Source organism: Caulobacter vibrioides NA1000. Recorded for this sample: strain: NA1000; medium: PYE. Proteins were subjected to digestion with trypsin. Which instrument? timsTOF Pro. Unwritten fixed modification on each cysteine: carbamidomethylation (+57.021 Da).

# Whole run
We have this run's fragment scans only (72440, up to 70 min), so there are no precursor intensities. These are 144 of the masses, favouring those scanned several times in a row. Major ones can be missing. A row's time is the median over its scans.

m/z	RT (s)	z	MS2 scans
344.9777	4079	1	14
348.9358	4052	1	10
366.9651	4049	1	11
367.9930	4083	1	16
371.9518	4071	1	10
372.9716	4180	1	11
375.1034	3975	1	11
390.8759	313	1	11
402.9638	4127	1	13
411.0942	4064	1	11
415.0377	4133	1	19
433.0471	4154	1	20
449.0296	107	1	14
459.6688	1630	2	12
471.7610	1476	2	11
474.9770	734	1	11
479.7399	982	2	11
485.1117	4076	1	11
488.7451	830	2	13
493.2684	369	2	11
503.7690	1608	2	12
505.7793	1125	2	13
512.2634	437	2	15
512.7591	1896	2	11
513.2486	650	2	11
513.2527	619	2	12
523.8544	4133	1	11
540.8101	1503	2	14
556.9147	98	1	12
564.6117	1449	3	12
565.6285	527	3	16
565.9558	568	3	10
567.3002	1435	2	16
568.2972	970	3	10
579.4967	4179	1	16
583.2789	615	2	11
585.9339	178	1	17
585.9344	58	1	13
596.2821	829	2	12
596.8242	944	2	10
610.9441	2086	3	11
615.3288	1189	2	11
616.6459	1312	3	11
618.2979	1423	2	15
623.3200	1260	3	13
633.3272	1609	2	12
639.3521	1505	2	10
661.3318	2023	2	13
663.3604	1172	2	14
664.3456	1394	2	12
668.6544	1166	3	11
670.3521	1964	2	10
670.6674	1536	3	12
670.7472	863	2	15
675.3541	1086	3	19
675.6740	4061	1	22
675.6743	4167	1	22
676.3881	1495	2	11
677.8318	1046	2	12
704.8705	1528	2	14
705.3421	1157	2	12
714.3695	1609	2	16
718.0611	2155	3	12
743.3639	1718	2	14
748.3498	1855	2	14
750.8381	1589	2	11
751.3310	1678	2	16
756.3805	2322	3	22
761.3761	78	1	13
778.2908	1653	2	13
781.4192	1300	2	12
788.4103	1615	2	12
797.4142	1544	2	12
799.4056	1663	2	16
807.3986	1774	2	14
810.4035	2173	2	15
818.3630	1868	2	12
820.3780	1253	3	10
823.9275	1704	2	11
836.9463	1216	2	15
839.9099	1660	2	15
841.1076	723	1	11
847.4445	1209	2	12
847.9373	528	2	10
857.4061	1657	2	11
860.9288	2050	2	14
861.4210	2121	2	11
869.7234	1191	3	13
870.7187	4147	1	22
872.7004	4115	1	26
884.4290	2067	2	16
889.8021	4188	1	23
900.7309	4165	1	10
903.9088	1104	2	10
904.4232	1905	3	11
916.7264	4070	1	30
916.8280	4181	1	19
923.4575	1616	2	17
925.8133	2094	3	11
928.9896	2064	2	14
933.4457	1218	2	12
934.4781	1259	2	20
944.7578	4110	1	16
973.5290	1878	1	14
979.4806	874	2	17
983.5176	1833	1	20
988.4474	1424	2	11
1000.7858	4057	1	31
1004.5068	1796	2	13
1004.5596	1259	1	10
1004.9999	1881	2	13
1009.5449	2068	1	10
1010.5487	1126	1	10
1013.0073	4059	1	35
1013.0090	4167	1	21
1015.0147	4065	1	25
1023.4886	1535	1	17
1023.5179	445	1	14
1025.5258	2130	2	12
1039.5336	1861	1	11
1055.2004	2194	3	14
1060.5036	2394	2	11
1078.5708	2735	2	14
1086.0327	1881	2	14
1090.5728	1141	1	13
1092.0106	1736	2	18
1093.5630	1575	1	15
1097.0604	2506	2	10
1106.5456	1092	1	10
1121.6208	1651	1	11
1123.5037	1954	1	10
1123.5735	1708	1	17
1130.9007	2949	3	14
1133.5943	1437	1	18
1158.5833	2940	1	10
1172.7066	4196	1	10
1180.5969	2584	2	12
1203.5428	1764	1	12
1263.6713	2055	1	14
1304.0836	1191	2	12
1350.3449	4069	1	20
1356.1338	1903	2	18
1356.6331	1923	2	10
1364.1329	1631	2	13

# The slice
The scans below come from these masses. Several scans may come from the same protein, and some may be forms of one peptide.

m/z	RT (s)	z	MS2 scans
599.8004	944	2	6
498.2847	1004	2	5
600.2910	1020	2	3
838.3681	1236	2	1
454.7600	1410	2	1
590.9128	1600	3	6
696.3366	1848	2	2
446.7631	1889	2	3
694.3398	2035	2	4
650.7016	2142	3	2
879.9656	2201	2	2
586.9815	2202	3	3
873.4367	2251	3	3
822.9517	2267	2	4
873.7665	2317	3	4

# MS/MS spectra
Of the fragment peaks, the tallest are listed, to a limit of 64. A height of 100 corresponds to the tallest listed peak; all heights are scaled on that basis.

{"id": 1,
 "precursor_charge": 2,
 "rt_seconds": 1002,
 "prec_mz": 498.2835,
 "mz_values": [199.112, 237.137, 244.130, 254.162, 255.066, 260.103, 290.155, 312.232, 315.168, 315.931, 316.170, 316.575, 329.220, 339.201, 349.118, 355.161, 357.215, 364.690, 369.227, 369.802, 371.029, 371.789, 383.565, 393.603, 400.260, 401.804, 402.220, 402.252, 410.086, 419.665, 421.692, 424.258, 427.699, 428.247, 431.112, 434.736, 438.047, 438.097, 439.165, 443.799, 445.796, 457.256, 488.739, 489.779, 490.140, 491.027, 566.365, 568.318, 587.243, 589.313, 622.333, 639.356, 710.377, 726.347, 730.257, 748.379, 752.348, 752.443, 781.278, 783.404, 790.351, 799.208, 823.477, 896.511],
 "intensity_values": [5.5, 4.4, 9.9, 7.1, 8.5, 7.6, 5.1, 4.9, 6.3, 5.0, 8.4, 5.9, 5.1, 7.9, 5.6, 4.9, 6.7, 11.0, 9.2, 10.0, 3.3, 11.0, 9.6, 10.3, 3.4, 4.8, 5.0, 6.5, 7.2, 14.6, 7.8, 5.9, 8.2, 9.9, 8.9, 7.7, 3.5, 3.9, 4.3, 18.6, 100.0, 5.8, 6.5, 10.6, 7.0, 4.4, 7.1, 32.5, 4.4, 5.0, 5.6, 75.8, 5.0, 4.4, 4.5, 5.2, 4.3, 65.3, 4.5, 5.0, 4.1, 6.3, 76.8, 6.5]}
Call: TAALAAQPRP
Posterior probability: 99%
Other contenders: none close
Ion assignments: 823.48 -> y(8), 639.36 -> y(6), 752.44 -> y(7), 568.32 -> y(5), 489.78 -> parent-17^2, 244.13 -> b(3), 428.25 -> b(5), 369.23 -> y(3), 339.20 -> b(4)-18, 254.16 -> y(2)-18, 357.22 -> b(4), 622.33 -> y(6)-17, 329.22 -> a(4)

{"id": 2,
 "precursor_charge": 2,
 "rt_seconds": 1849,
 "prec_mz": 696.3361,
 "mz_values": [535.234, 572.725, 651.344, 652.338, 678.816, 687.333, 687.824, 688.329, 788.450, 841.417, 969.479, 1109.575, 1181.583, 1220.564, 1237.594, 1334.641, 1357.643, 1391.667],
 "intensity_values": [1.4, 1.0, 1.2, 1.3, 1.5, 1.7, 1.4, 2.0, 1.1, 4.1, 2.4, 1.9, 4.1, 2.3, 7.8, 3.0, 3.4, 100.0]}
Call: GPGPNQW[+3.9949]YAELR
Posterior probability: 40%
Other contenders: none close
Ion assignments: 1391.67 -> parent, 1237.59 -> y(10), 841.42 -> y(6), 1334.64 -> y(11), 969.48 -> y(7), 1220.56 -> y(10)-17, 688.33 -> parent-17^2 isotope, 687.33 -> parent-18^2, 687.82 -> parent-17^2, 651.34 -> y(5)

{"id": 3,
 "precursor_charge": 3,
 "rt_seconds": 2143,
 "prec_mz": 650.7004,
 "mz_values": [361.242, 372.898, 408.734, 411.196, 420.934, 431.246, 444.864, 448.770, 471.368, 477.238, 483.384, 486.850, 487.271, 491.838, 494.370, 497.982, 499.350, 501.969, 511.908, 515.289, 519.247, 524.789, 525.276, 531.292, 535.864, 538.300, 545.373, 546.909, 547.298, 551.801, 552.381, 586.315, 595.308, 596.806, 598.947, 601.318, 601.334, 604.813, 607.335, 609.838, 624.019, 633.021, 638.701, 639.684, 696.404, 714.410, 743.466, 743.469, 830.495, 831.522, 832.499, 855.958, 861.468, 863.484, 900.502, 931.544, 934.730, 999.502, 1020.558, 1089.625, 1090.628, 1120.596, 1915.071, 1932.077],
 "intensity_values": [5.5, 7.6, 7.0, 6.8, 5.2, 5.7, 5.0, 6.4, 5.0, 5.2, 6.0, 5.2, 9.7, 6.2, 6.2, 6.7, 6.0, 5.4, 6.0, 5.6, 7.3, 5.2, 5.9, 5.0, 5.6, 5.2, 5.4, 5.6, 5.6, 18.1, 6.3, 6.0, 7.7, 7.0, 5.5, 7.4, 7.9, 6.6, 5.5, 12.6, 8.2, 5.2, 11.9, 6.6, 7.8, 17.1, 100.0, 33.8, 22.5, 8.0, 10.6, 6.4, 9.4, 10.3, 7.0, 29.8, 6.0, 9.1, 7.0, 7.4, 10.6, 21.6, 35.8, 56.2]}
Call: LKNTGSLFGTTSPTAITIK
Posterior probability: 90%
Other contenders: none close
Ion assignments: 743.47 -> y(7), 931.54 -> y(9), 830.50 -> y(8), 1120.60 -> b(11), 551.80 -> b(11)-18^2, 714.41 -> b(7), 609.84 -> y(12)-18^2, 861.47 -> b(8), 601.33 -> b(6), 696.40 -> b(7)-18, 595.31 -> b(12)-18^2, 1089.63 -> y(11), 900.50 -> b(9)-18, 431.25 -> b(8)^2, 361.24 -> y(3), 545.37 -> y(5)

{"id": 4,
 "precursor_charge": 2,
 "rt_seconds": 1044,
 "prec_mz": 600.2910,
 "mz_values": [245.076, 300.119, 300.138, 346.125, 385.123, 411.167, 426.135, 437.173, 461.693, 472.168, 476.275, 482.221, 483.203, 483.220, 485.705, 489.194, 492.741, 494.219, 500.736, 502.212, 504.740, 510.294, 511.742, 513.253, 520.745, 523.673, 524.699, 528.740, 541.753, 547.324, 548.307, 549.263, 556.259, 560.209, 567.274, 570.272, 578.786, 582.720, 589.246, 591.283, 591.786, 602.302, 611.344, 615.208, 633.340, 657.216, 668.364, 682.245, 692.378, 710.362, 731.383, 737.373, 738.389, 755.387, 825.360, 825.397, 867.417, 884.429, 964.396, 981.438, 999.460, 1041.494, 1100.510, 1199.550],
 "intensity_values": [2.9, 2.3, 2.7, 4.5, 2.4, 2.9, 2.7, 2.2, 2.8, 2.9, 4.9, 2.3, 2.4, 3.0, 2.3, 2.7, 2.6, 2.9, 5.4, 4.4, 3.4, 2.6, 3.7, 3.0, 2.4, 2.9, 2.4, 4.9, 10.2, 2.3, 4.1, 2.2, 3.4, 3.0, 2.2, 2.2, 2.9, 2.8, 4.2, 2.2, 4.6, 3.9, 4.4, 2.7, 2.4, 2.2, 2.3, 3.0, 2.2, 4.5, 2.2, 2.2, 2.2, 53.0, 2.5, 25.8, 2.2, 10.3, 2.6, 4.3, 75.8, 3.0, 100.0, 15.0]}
Call: VTN[+0.9840]ESGTYSLK
Posterior probability: 99%
Other contenders: none close
Ion assignments: 1100.51 -> y(10), 999.46 -> y(9), 755.39 -> y(7), 884.43 -> y(8), 541.75 -> y(10)-18^2, 591.79 -> parent-17^2, 346.13 -> TN[+0.9840]E internal, 611.34 -> y(5), 981.44 -> y(9)-18, 589.25 -> b(6), 245.08 -> N[+0.9840]E internal, 510.29 -> y(4), 668.36 -> y(6), 591.28 -> parent-18^2, 867.42 -> y(8)-17, 737.37 -> y(7)-18

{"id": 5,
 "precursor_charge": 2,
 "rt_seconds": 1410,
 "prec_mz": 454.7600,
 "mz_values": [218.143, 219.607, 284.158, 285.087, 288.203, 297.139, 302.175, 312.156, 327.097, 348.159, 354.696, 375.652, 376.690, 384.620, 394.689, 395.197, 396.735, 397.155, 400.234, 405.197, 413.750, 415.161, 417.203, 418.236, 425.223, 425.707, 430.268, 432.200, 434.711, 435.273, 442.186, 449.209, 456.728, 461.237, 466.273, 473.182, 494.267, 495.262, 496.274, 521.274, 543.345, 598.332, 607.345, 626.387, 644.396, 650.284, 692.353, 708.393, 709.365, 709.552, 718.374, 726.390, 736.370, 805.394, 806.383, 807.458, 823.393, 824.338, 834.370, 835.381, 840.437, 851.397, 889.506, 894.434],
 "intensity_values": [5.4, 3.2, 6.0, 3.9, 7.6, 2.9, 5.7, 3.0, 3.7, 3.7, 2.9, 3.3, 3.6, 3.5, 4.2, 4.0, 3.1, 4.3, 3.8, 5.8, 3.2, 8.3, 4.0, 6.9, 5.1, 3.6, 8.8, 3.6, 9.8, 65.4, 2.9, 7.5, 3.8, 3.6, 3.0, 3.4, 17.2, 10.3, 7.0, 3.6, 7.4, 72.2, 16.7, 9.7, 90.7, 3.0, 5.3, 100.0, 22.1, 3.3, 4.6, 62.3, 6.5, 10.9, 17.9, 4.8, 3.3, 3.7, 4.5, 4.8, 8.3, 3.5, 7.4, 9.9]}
Call: TVTLSM[+15.9949]LK
Posterior probability: 95%
Other contenders: none close
Ion assignments: 708.39 -> y(6), 644.40 -> y(6)-64, 494.27 -> y(4), 607.35 -> y(5), 543.35 -> y(5)-64, 284.16 -> b(3)-18, 302.18 -> b(3), 807.46 -> y(7), 348.16 -> LSM[+15.9949] internal, 354.70 -> y(6)^2

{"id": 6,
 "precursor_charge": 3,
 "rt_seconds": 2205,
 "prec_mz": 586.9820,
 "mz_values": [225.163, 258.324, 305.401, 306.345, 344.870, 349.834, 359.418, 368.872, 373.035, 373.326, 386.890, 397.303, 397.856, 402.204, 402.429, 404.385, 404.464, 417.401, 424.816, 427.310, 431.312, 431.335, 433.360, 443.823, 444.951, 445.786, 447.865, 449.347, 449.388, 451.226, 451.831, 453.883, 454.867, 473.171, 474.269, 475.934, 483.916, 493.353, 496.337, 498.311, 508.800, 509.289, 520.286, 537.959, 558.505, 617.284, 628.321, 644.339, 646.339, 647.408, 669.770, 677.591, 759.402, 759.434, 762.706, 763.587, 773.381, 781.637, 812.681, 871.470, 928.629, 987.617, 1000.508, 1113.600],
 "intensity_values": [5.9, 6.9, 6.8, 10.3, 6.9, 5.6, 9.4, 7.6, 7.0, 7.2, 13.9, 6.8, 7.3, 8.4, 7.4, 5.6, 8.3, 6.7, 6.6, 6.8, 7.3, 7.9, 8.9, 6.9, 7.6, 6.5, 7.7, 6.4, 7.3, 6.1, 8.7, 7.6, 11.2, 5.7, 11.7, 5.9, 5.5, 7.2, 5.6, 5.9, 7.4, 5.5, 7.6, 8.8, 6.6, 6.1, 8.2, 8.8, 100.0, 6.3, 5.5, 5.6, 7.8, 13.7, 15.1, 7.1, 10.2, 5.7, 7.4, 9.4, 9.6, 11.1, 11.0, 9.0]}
Call: GVKPDFEVQIPLSDSK
Posterior probability: 90%
Other contenders: none close
Ion assignments: 646.34 -> y(6), 1000.51 -> b(9), 773.38 -> b(7), 1113.60 -> b(10), 644.34 -> b(6)

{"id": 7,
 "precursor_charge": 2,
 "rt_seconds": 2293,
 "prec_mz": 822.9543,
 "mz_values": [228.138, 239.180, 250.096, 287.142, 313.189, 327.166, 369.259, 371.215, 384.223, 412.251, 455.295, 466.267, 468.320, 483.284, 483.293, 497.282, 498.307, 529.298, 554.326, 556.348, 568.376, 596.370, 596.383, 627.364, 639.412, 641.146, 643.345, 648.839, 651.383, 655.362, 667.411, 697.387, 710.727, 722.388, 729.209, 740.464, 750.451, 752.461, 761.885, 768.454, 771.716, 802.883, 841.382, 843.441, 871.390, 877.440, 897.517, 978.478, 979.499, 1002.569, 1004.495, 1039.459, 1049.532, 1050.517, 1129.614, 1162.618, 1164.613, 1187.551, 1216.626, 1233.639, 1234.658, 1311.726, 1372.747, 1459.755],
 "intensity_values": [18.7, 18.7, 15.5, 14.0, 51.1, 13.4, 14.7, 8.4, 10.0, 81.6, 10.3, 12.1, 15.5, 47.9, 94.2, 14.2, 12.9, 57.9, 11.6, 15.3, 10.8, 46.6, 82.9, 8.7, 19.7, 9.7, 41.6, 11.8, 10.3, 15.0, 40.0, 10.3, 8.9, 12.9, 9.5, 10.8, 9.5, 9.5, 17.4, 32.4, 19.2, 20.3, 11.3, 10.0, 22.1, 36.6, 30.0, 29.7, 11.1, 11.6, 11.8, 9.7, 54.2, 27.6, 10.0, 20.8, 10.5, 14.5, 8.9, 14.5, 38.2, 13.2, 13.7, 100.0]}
Call: IAQVAIATFSNPN[+0.9840]GLK
Posterior probability: 85%
Other contenders: none close
Ion assignments: 483.29 -> b(5), 596.38 -> b(6), 412.25 -> b(4), 529.30 -> y(5), 1049.53 -> y(10), 313.19 -> b(3), 643.35 -> y(6), 667.41 -> b(7), 877.44 -> y(8), 768.45 -> b(8), 897.52 -> b(9)-18, 978.48 -> y(9), 1162.62 -> y(11), 1233.64 -> y(12), 722.39 -> y(14)-17^2, 466.27 -> b(5)-17, 1002.57 -> b(10), 740.46 -> a(8), 455.30 -> a(5), 750.45 -> b(8)-18, 1216.63 -> y(12)-17

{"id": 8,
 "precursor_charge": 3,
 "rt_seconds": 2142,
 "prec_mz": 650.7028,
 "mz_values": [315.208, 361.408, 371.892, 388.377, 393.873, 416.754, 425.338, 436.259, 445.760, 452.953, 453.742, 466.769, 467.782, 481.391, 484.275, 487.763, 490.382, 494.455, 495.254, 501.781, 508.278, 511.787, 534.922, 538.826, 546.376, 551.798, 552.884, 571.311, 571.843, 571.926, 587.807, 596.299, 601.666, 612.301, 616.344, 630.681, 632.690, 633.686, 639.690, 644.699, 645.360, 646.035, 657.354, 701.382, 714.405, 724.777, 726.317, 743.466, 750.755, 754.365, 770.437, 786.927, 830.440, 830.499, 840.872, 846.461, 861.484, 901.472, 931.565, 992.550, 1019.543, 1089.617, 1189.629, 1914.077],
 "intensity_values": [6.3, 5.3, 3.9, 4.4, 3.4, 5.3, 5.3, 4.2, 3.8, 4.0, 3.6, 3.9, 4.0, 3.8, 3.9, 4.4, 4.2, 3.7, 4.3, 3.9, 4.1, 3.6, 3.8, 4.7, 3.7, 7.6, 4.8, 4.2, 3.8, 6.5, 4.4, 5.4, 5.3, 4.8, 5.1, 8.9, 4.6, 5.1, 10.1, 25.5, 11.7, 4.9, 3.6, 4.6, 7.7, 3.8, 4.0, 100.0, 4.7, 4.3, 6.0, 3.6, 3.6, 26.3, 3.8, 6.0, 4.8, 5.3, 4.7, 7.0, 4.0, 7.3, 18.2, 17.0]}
The same precursor as scan 3 and at about the same time. The peaks in common include scan 3's b(8), y(7), y(8) and y(11).
Call: LKNTGSLFGTTSPTAITIK
Posterior probability: 90%
Other contenders: none close
Ion assignments: 743.47 -> y(7), 830.50 -> y(8), 644.70 -> parent-18^3, 1189.63 -> b(12)-18, 551.80 -> b(11)-18^2, 1089.62 -> y(11), 901.47 -> b(9)-17, 861.48 -> b(8), 1019.54 -> b(10), 484.28 -> PTAIT internal

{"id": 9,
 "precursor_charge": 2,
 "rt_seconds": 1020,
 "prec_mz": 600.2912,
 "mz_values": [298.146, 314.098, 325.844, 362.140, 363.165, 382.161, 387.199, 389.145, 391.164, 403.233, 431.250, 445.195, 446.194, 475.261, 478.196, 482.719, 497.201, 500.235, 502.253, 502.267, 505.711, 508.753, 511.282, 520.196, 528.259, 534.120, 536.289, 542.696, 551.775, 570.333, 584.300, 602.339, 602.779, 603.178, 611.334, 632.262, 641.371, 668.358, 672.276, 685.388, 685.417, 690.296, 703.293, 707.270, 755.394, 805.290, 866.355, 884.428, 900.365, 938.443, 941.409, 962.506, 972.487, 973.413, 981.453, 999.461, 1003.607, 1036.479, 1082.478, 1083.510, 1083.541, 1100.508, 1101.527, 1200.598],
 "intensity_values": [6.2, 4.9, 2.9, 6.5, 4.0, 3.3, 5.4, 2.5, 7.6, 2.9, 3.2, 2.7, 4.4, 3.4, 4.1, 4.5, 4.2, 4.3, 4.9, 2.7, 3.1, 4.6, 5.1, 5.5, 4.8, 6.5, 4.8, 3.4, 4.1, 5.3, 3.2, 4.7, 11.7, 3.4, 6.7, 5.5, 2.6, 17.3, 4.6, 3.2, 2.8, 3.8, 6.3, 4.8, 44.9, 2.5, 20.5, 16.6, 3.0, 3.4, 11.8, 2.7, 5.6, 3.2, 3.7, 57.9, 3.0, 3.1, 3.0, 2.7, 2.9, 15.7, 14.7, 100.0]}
The same precursor as scan 4 and at about the same time. Shared peaks include scan 4's y(5), y(6), y(7), y(8), y(9) and y(10).
Call: VTN[+0.9840]ESGTYSLK
Posterior probability: 99%
Other contenders: none close
Ion assignments: 999.46 -> y(9), 755.39 -> y(7), 668.36 -> y(6), 884.43 -> y(8), 1100.51 -> y(10), 611.33 -> y(5), 672.28 -> b(7)-18, 500.24 -> y(9)^2, 690.30 -> b(7), 981.45 -> y(9)-18, 445.20 -> b(4)

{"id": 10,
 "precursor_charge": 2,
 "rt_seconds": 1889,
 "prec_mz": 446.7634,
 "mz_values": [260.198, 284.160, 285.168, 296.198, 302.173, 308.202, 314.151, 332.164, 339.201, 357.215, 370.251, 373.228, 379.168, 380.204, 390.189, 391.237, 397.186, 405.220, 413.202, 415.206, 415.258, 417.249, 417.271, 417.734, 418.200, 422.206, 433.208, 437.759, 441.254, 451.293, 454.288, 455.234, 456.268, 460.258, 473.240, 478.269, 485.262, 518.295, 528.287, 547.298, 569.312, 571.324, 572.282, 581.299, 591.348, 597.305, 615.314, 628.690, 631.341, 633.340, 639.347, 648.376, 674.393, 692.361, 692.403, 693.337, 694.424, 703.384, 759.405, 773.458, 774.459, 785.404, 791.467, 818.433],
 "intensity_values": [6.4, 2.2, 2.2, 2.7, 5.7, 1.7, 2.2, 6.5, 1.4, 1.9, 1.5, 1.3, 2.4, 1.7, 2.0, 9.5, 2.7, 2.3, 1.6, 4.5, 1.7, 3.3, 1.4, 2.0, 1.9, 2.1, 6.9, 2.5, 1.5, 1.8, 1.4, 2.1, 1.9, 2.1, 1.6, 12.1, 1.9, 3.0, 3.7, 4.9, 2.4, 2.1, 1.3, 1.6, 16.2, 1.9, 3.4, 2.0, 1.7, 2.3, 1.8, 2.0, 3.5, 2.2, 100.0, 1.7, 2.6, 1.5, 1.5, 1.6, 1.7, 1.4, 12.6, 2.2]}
Against scan 5, this peptide measures about 15.99 Da lighter. The peaks in common include that scan's b(3). Moved by the same mass: scan 5's y(4) to 478.27, y(5) to 591.35, y(6) to 692.40, y(7) to 791.47.
Call: TVTLSMLK
Posterior probability: 99%
Other contenders: none close
Ion assignments: 692.40 -> y(6), 591.35 -> y(5), 791.47 -> y(7), 478.27 -> y(4), 391.24 -> y(3), 332.16 -> LSM internal, 260.20 -> y(2), 302.17 -> b(3), 674.39 -> y(6)-18, 615.31 -> b(6)-18, 437.76 -> parent-18^2, 633.34 -> b(6), 284.16 -> b(3)-18, 314.15 -> LSM-18 internal, 460.26 -> y(4)-18, 415.26 -> b(4), 773.46 -> y(7)-18, 373.23 -> y(3)-18

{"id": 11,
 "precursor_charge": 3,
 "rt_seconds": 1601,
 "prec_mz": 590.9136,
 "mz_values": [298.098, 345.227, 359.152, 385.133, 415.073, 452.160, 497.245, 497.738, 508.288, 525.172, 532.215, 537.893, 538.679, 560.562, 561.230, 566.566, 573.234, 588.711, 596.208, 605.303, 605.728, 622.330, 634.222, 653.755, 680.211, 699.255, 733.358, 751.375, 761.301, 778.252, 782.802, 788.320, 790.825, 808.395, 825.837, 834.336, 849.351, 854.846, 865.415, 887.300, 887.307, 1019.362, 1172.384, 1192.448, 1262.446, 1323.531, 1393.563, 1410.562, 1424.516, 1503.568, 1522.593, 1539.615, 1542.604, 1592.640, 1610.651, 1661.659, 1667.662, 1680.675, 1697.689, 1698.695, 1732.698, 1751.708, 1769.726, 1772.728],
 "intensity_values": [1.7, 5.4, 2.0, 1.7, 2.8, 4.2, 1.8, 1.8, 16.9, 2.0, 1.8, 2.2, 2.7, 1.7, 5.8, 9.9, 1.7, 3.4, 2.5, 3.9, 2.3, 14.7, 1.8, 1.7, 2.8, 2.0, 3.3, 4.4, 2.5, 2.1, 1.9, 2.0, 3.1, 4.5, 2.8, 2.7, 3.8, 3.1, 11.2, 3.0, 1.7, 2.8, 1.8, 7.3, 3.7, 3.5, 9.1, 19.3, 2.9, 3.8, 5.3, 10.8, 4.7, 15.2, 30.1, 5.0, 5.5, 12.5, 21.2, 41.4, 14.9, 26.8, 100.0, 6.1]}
Call: unidentified

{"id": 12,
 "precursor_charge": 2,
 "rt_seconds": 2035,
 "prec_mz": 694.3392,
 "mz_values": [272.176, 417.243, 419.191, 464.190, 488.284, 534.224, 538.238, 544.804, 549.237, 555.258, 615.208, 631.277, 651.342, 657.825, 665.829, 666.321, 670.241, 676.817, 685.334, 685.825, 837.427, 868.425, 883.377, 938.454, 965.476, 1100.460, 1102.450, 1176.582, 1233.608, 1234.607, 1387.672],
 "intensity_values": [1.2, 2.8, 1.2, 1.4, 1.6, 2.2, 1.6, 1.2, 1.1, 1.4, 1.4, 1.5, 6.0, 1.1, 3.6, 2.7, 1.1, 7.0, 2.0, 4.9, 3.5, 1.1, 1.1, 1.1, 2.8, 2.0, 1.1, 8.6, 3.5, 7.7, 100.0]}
Call: GPGPNQWYAELR
Posterior probability: 99%
Other contenders: none close
Ion assignments: 1387.67 -> parent, 1176.58 -> y(9), 651.34 -> y(5), 685.83 -> parent-17^2, 665.83 -> y(11)^2, 1233.61 -> y(10), 837.43 -> y(6), 417.24 -> y(3), 965.48 -> y(7), 534.22 -> b(6)-17, 685.33 -> parent-18^2, 1100.46 -> b(10), 488.28 -> y(4), 883.38 -> b(8)-17

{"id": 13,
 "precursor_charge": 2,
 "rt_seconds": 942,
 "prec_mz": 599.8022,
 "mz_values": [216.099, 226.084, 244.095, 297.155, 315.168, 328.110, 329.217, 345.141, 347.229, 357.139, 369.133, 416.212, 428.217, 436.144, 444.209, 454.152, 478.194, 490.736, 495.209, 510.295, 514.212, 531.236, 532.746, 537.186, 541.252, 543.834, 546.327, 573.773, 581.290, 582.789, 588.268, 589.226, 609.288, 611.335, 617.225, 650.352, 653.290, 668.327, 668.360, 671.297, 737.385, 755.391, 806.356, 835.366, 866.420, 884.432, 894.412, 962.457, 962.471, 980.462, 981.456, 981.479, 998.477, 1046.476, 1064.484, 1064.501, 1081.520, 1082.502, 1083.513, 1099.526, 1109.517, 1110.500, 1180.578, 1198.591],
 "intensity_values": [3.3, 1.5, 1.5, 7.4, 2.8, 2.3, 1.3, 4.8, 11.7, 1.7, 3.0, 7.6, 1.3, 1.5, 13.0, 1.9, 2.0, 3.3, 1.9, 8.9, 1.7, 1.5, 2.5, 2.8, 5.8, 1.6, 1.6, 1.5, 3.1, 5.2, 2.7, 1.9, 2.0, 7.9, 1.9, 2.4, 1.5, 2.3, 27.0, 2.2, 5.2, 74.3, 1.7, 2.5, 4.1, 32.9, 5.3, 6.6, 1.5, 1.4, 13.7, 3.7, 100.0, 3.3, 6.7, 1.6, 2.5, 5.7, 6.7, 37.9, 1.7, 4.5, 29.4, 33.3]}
Relative to scan 4, this peptide measures about 0.98 Da lighter. Shared peaks include scan 4's y(4), y(5), y(6), y(7) and y(8). Shifted by that mass: that scan's b(6) to 588.27, y(9) to 998.48, y(10) to 1099.53.
Call: VTNESGTYSLK
Posterior probability: 99%
Other contenders: none close
Ion assignments: 998.48 -> y(9), 755.39 -> y(7), 1099.53 -> y(10), 1198.59 -> parent, 884.43 -> y(8), 668.36 -> y(6), 981.46 -> y(9)-17, 444.21 -> b(4), 347.23 -> y(3), 510.30 -> y(4), 611.34 -> y(5), 416.21 -> a(4), 297.16 -> b(3)-18, 1083.51 -> y(10)-17 isotope, 541.25 -> y(10)-18^2, 1082.50 -> y(10)-17, 737.39 -> y(7)-18, 345.14 -> TNE internal, 866.42 -> y(8)-18, 490.74 -> y(9)-18^2, 216.10 -> TN internal, 315.17 -> b(3), 588.27 -> b(6), 1081.52 -> y(10)-18, 650.35 -> y(6)-18, 671.30 -> b(7)-18, 514.21 -> b(5)-17, 531.24 -> b(5), 226.08 -> NE-18 internal, 244.10 -> NE internal, 980.46 -> y(9)-18, 329.22 -> y(3)-18

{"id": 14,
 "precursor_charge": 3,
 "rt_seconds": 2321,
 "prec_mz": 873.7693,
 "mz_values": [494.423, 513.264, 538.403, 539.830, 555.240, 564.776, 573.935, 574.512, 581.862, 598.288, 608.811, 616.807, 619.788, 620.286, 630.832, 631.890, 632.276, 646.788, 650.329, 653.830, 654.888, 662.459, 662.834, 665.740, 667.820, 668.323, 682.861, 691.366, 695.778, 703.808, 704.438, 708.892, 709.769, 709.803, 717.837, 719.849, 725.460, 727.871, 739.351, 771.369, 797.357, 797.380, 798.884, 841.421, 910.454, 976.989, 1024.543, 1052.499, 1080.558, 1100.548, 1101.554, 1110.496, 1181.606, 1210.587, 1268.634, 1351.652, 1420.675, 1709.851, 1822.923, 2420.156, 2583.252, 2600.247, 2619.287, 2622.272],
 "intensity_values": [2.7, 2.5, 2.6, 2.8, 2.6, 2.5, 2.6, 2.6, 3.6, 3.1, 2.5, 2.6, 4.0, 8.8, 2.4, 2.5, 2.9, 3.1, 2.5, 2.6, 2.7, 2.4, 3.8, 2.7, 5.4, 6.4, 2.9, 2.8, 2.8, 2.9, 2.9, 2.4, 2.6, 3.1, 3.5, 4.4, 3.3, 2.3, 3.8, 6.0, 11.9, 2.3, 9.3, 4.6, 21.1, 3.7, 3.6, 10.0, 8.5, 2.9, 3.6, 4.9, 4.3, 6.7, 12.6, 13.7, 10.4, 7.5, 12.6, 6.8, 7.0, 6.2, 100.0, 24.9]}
Call: AKPGDLANNGNGQ[+0.9840]ISTGIIEFTTDGK
Posterior probability: 45%
Other contenders: AKPGDLANNGN[+0.9840]GQISTGIIEFTTDGK 25%; AKPGDLANN[+0.9840]GNGQISTGIIEFTTDGK 10%
Ion assignments, taking the likeliest candidate: 2619.29 -> parent, 910.45 -> y(8), 1351.65 -> b(14), 1268.63 -> y(12), 1822.92 -> b(19), 797.36 -> y(7), 1420.68 -> b(15)-18, 1052.50 -> b(11), 798.88 -> b(17)^2, 1080.56 -> y(10), 1709.85 -> b(18), 2420.16 -> y(24), 1210.59 -> y(24)^2, 668.32 -> y(6), 667.82 -> b(14)-17^2, 841.42 -> y(16)^2, 719.85 -> b(15)^2, 1181.61 -> y(11), 619.79 -> b(13)^2, 1100.55 -> b(22)^2, 682.86 -> y(13)-17^2, 691.37 -> y(13)^2

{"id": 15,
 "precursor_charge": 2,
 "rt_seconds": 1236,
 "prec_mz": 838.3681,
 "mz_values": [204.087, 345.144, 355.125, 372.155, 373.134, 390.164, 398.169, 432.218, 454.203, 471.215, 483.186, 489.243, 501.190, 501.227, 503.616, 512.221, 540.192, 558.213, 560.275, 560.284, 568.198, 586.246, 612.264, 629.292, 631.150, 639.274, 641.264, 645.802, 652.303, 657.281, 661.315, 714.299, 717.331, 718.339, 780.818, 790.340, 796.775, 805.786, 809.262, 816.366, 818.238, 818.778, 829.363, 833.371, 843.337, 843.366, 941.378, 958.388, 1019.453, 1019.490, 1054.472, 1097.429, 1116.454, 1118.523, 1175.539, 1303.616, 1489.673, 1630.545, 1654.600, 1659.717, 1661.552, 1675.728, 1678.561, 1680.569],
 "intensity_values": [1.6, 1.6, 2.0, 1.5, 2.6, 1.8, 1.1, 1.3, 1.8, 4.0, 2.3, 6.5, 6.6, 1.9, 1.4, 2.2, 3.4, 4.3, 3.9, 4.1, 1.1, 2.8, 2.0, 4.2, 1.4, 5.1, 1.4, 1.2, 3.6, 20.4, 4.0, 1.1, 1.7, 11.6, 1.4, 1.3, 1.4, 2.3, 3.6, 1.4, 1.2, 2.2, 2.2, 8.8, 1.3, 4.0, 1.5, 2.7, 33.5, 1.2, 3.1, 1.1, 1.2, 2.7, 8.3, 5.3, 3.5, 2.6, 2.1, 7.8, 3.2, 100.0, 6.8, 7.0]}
Call: ADGEQGVWDGTAGEQR
Posterior probability: 99%
Other contenders: none close
Ion assignments: 1675.73 -> parent, 1019.45 -> y(9), 657.28 -> b(7), 718.34 -> y(7), 833.37 -> y(8), 1175.54 -> y(11), 501.19 -> b(5), 489.24 -> y(4), 639.27 -> b(7)-18, 558.21 -> b(6), 661.32 -> y(6), 843.37 -> b(8), 560.28 -> y(5), 652.30 -> y(12)^2, 1489.67 -> y(14), 1118.52 -> y(10), 958.39 -> b(9), 373.13 -> b(4), 483.19 -> b(5)-18, 829.36 -> parent-18^2, 355.13 -> b(4)-18, 501.23 -> y(9)-18^2, 432.22 -> y(3), 1116.45 -> b(11)

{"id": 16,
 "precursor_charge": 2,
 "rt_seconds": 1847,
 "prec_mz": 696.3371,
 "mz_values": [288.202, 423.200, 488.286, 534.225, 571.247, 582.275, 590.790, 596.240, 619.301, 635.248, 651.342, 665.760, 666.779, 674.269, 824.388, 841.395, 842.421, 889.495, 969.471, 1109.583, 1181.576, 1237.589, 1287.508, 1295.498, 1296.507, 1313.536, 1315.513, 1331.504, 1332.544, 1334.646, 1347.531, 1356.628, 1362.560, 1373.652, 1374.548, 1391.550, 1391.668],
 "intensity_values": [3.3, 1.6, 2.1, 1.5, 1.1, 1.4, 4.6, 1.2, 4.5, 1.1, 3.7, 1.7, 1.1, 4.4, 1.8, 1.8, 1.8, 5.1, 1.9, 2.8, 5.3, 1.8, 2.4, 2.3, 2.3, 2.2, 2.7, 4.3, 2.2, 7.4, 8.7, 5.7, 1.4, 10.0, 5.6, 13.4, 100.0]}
Against scan 12, this peptide measures about 4.00 Da heavier. Recurring here: scan 12's y(4) and y(5). Shifted by that mass: scan 12's y(7) to 969.47, y(10) to 1237.59.
Call: GPGPNQW[+3.9949]YAELR
Posterior probability: 90%
Other contenders: none close
Ion assignments: 1391.67 -> parent, 1334.65 -> y(11), 590.79 -> y(9)^2, 619.30 -> y(10)^2, 651.34 -> y(5), 288.20 -> y(2), 488.29 -> y(4), 969.47 -> y(7), 824.39 -> y(6)-17, 1237.59 -> y(10), 423.20 -> b(5), 534.23 -> b(6)-17, 582.28 -> y(9)-17^2

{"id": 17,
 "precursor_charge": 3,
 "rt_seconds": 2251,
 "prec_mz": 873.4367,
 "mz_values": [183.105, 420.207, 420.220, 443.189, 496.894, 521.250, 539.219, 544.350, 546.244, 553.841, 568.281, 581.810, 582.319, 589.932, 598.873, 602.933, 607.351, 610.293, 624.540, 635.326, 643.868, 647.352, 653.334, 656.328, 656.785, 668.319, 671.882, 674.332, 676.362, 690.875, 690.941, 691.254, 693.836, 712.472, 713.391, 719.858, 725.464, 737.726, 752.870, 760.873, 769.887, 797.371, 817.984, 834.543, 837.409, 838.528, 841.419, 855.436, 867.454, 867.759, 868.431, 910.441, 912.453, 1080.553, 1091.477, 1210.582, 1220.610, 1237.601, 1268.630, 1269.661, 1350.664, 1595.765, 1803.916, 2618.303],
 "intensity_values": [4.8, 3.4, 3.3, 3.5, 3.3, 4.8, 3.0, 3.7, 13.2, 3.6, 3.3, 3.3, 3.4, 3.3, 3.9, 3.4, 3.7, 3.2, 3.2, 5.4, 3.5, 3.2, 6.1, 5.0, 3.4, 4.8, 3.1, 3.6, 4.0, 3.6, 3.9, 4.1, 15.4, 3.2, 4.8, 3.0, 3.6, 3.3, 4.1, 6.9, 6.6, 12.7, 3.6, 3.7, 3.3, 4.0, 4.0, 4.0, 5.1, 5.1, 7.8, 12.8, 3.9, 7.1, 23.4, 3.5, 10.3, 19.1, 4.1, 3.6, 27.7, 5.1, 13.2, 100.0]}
Call: AKPGDLANNGNGQISTGIIEFTTDGK
Posterior probability: 90%
Other contenders: none close
Ion assignments: 2618.30 -> parent, 1350.66 -> b(14), 1237.60 -> b(13), 1803.92 -> b(19)-18, 910.44 -> y(8), 797.37 -> y(7), 1080.55 -> y(10), 760.87 -> b(16)-18^2, 769.89 -> b(16)^2, 867.76 -> parent-17^3, 1595.77 -> b(17), 521.25 -> y(5), 668.32 -> y(6), 1268.63 -> y(12), 582.32 -> b(6), 420.21 -> y(4), 610.29 -> b(13)-18^2

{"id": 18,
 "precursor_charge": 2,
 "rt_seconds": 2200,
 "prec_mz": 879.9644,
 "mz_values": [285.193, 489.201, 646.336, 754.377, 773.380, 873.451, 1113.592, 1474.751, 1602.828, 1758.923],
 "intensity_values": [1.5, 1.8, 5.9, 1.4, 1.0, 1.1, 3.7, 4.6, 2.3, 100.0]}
The same neutral mass as scan 6, in a different charge state and at about the same time. Recurring here: that scan's b(7), b(10) and y(6).
Call: GVKPDFEVQIPLSDSK
Posterior probability: 90%
Other contenders: none close
Ion assignments: 1758.92 -> parent, 646.34 -> y(6), 1474.75 -> y(13), 1113.59 -> b(10), 1602.83 -> y(14), 285.19 -> b(3), 773.38 -> b(7)

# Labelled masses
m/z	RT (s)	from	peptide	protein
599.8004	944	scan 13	VTNESGTYSLK	flgE
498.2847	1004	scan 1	TAALAAQPRP	Conserved hypothetical membrane protein (A0A0H3CCC7)
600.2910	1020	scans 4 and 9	VTN[+0.9840]ESGTYSLK	flgE
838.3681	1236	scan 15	ADGEQGVWDGTAGEQR	Conserved hypothetical membrane protein (A0A0H3CCC7)
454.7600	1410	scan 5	TVTLSM[+15.9949]LK	flgE
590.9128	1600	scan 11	unassigned	-
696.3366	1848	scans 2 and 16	GPGPNQW[+3.9949]YAELR	flgE
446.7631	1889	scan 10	TVTLSMLK	flgE
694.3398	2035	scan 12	GPGPNQWYAELR	flgE
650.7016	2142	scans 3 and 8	LKNTGSLFGTTSPTAITIK	flgE
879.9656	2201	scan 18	GVKPDFEVQIPLSDSK	flgE
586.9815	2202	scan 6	GVKPDFEVQIPLSDSK	flgE
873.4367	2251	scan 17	AKPGDLANNGNGQISTGIIEFTTDGK	flgE
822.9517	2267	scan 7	IAQVAIATFSNPN[+0.9840]GLK	flgE
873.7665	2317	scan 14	AKPGDLANNGNGQ[+0.9840]ISTGIIEFTTDGK (only a guess)	flgE, if the peptide is right

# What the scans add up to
- Scans 1 and 15: 2 peptides of Conserved hypothetical membrane protein (CCNA_03742, A0A0H3CCC7). These scans cover residues 81-96 and 135-144 of its 144 residues.
- Scans 3, 4, 5, 6, 7, 8, 9, 10, 12, 13, 16, 17 and 18: 7 peptides of Flagellar hook protein FlgE (flgE, P35806). These scans cover residues 326-341, 346-410, 499-514 and 523-533 of its 591 residues. Scans 2 and 14 may belong here too.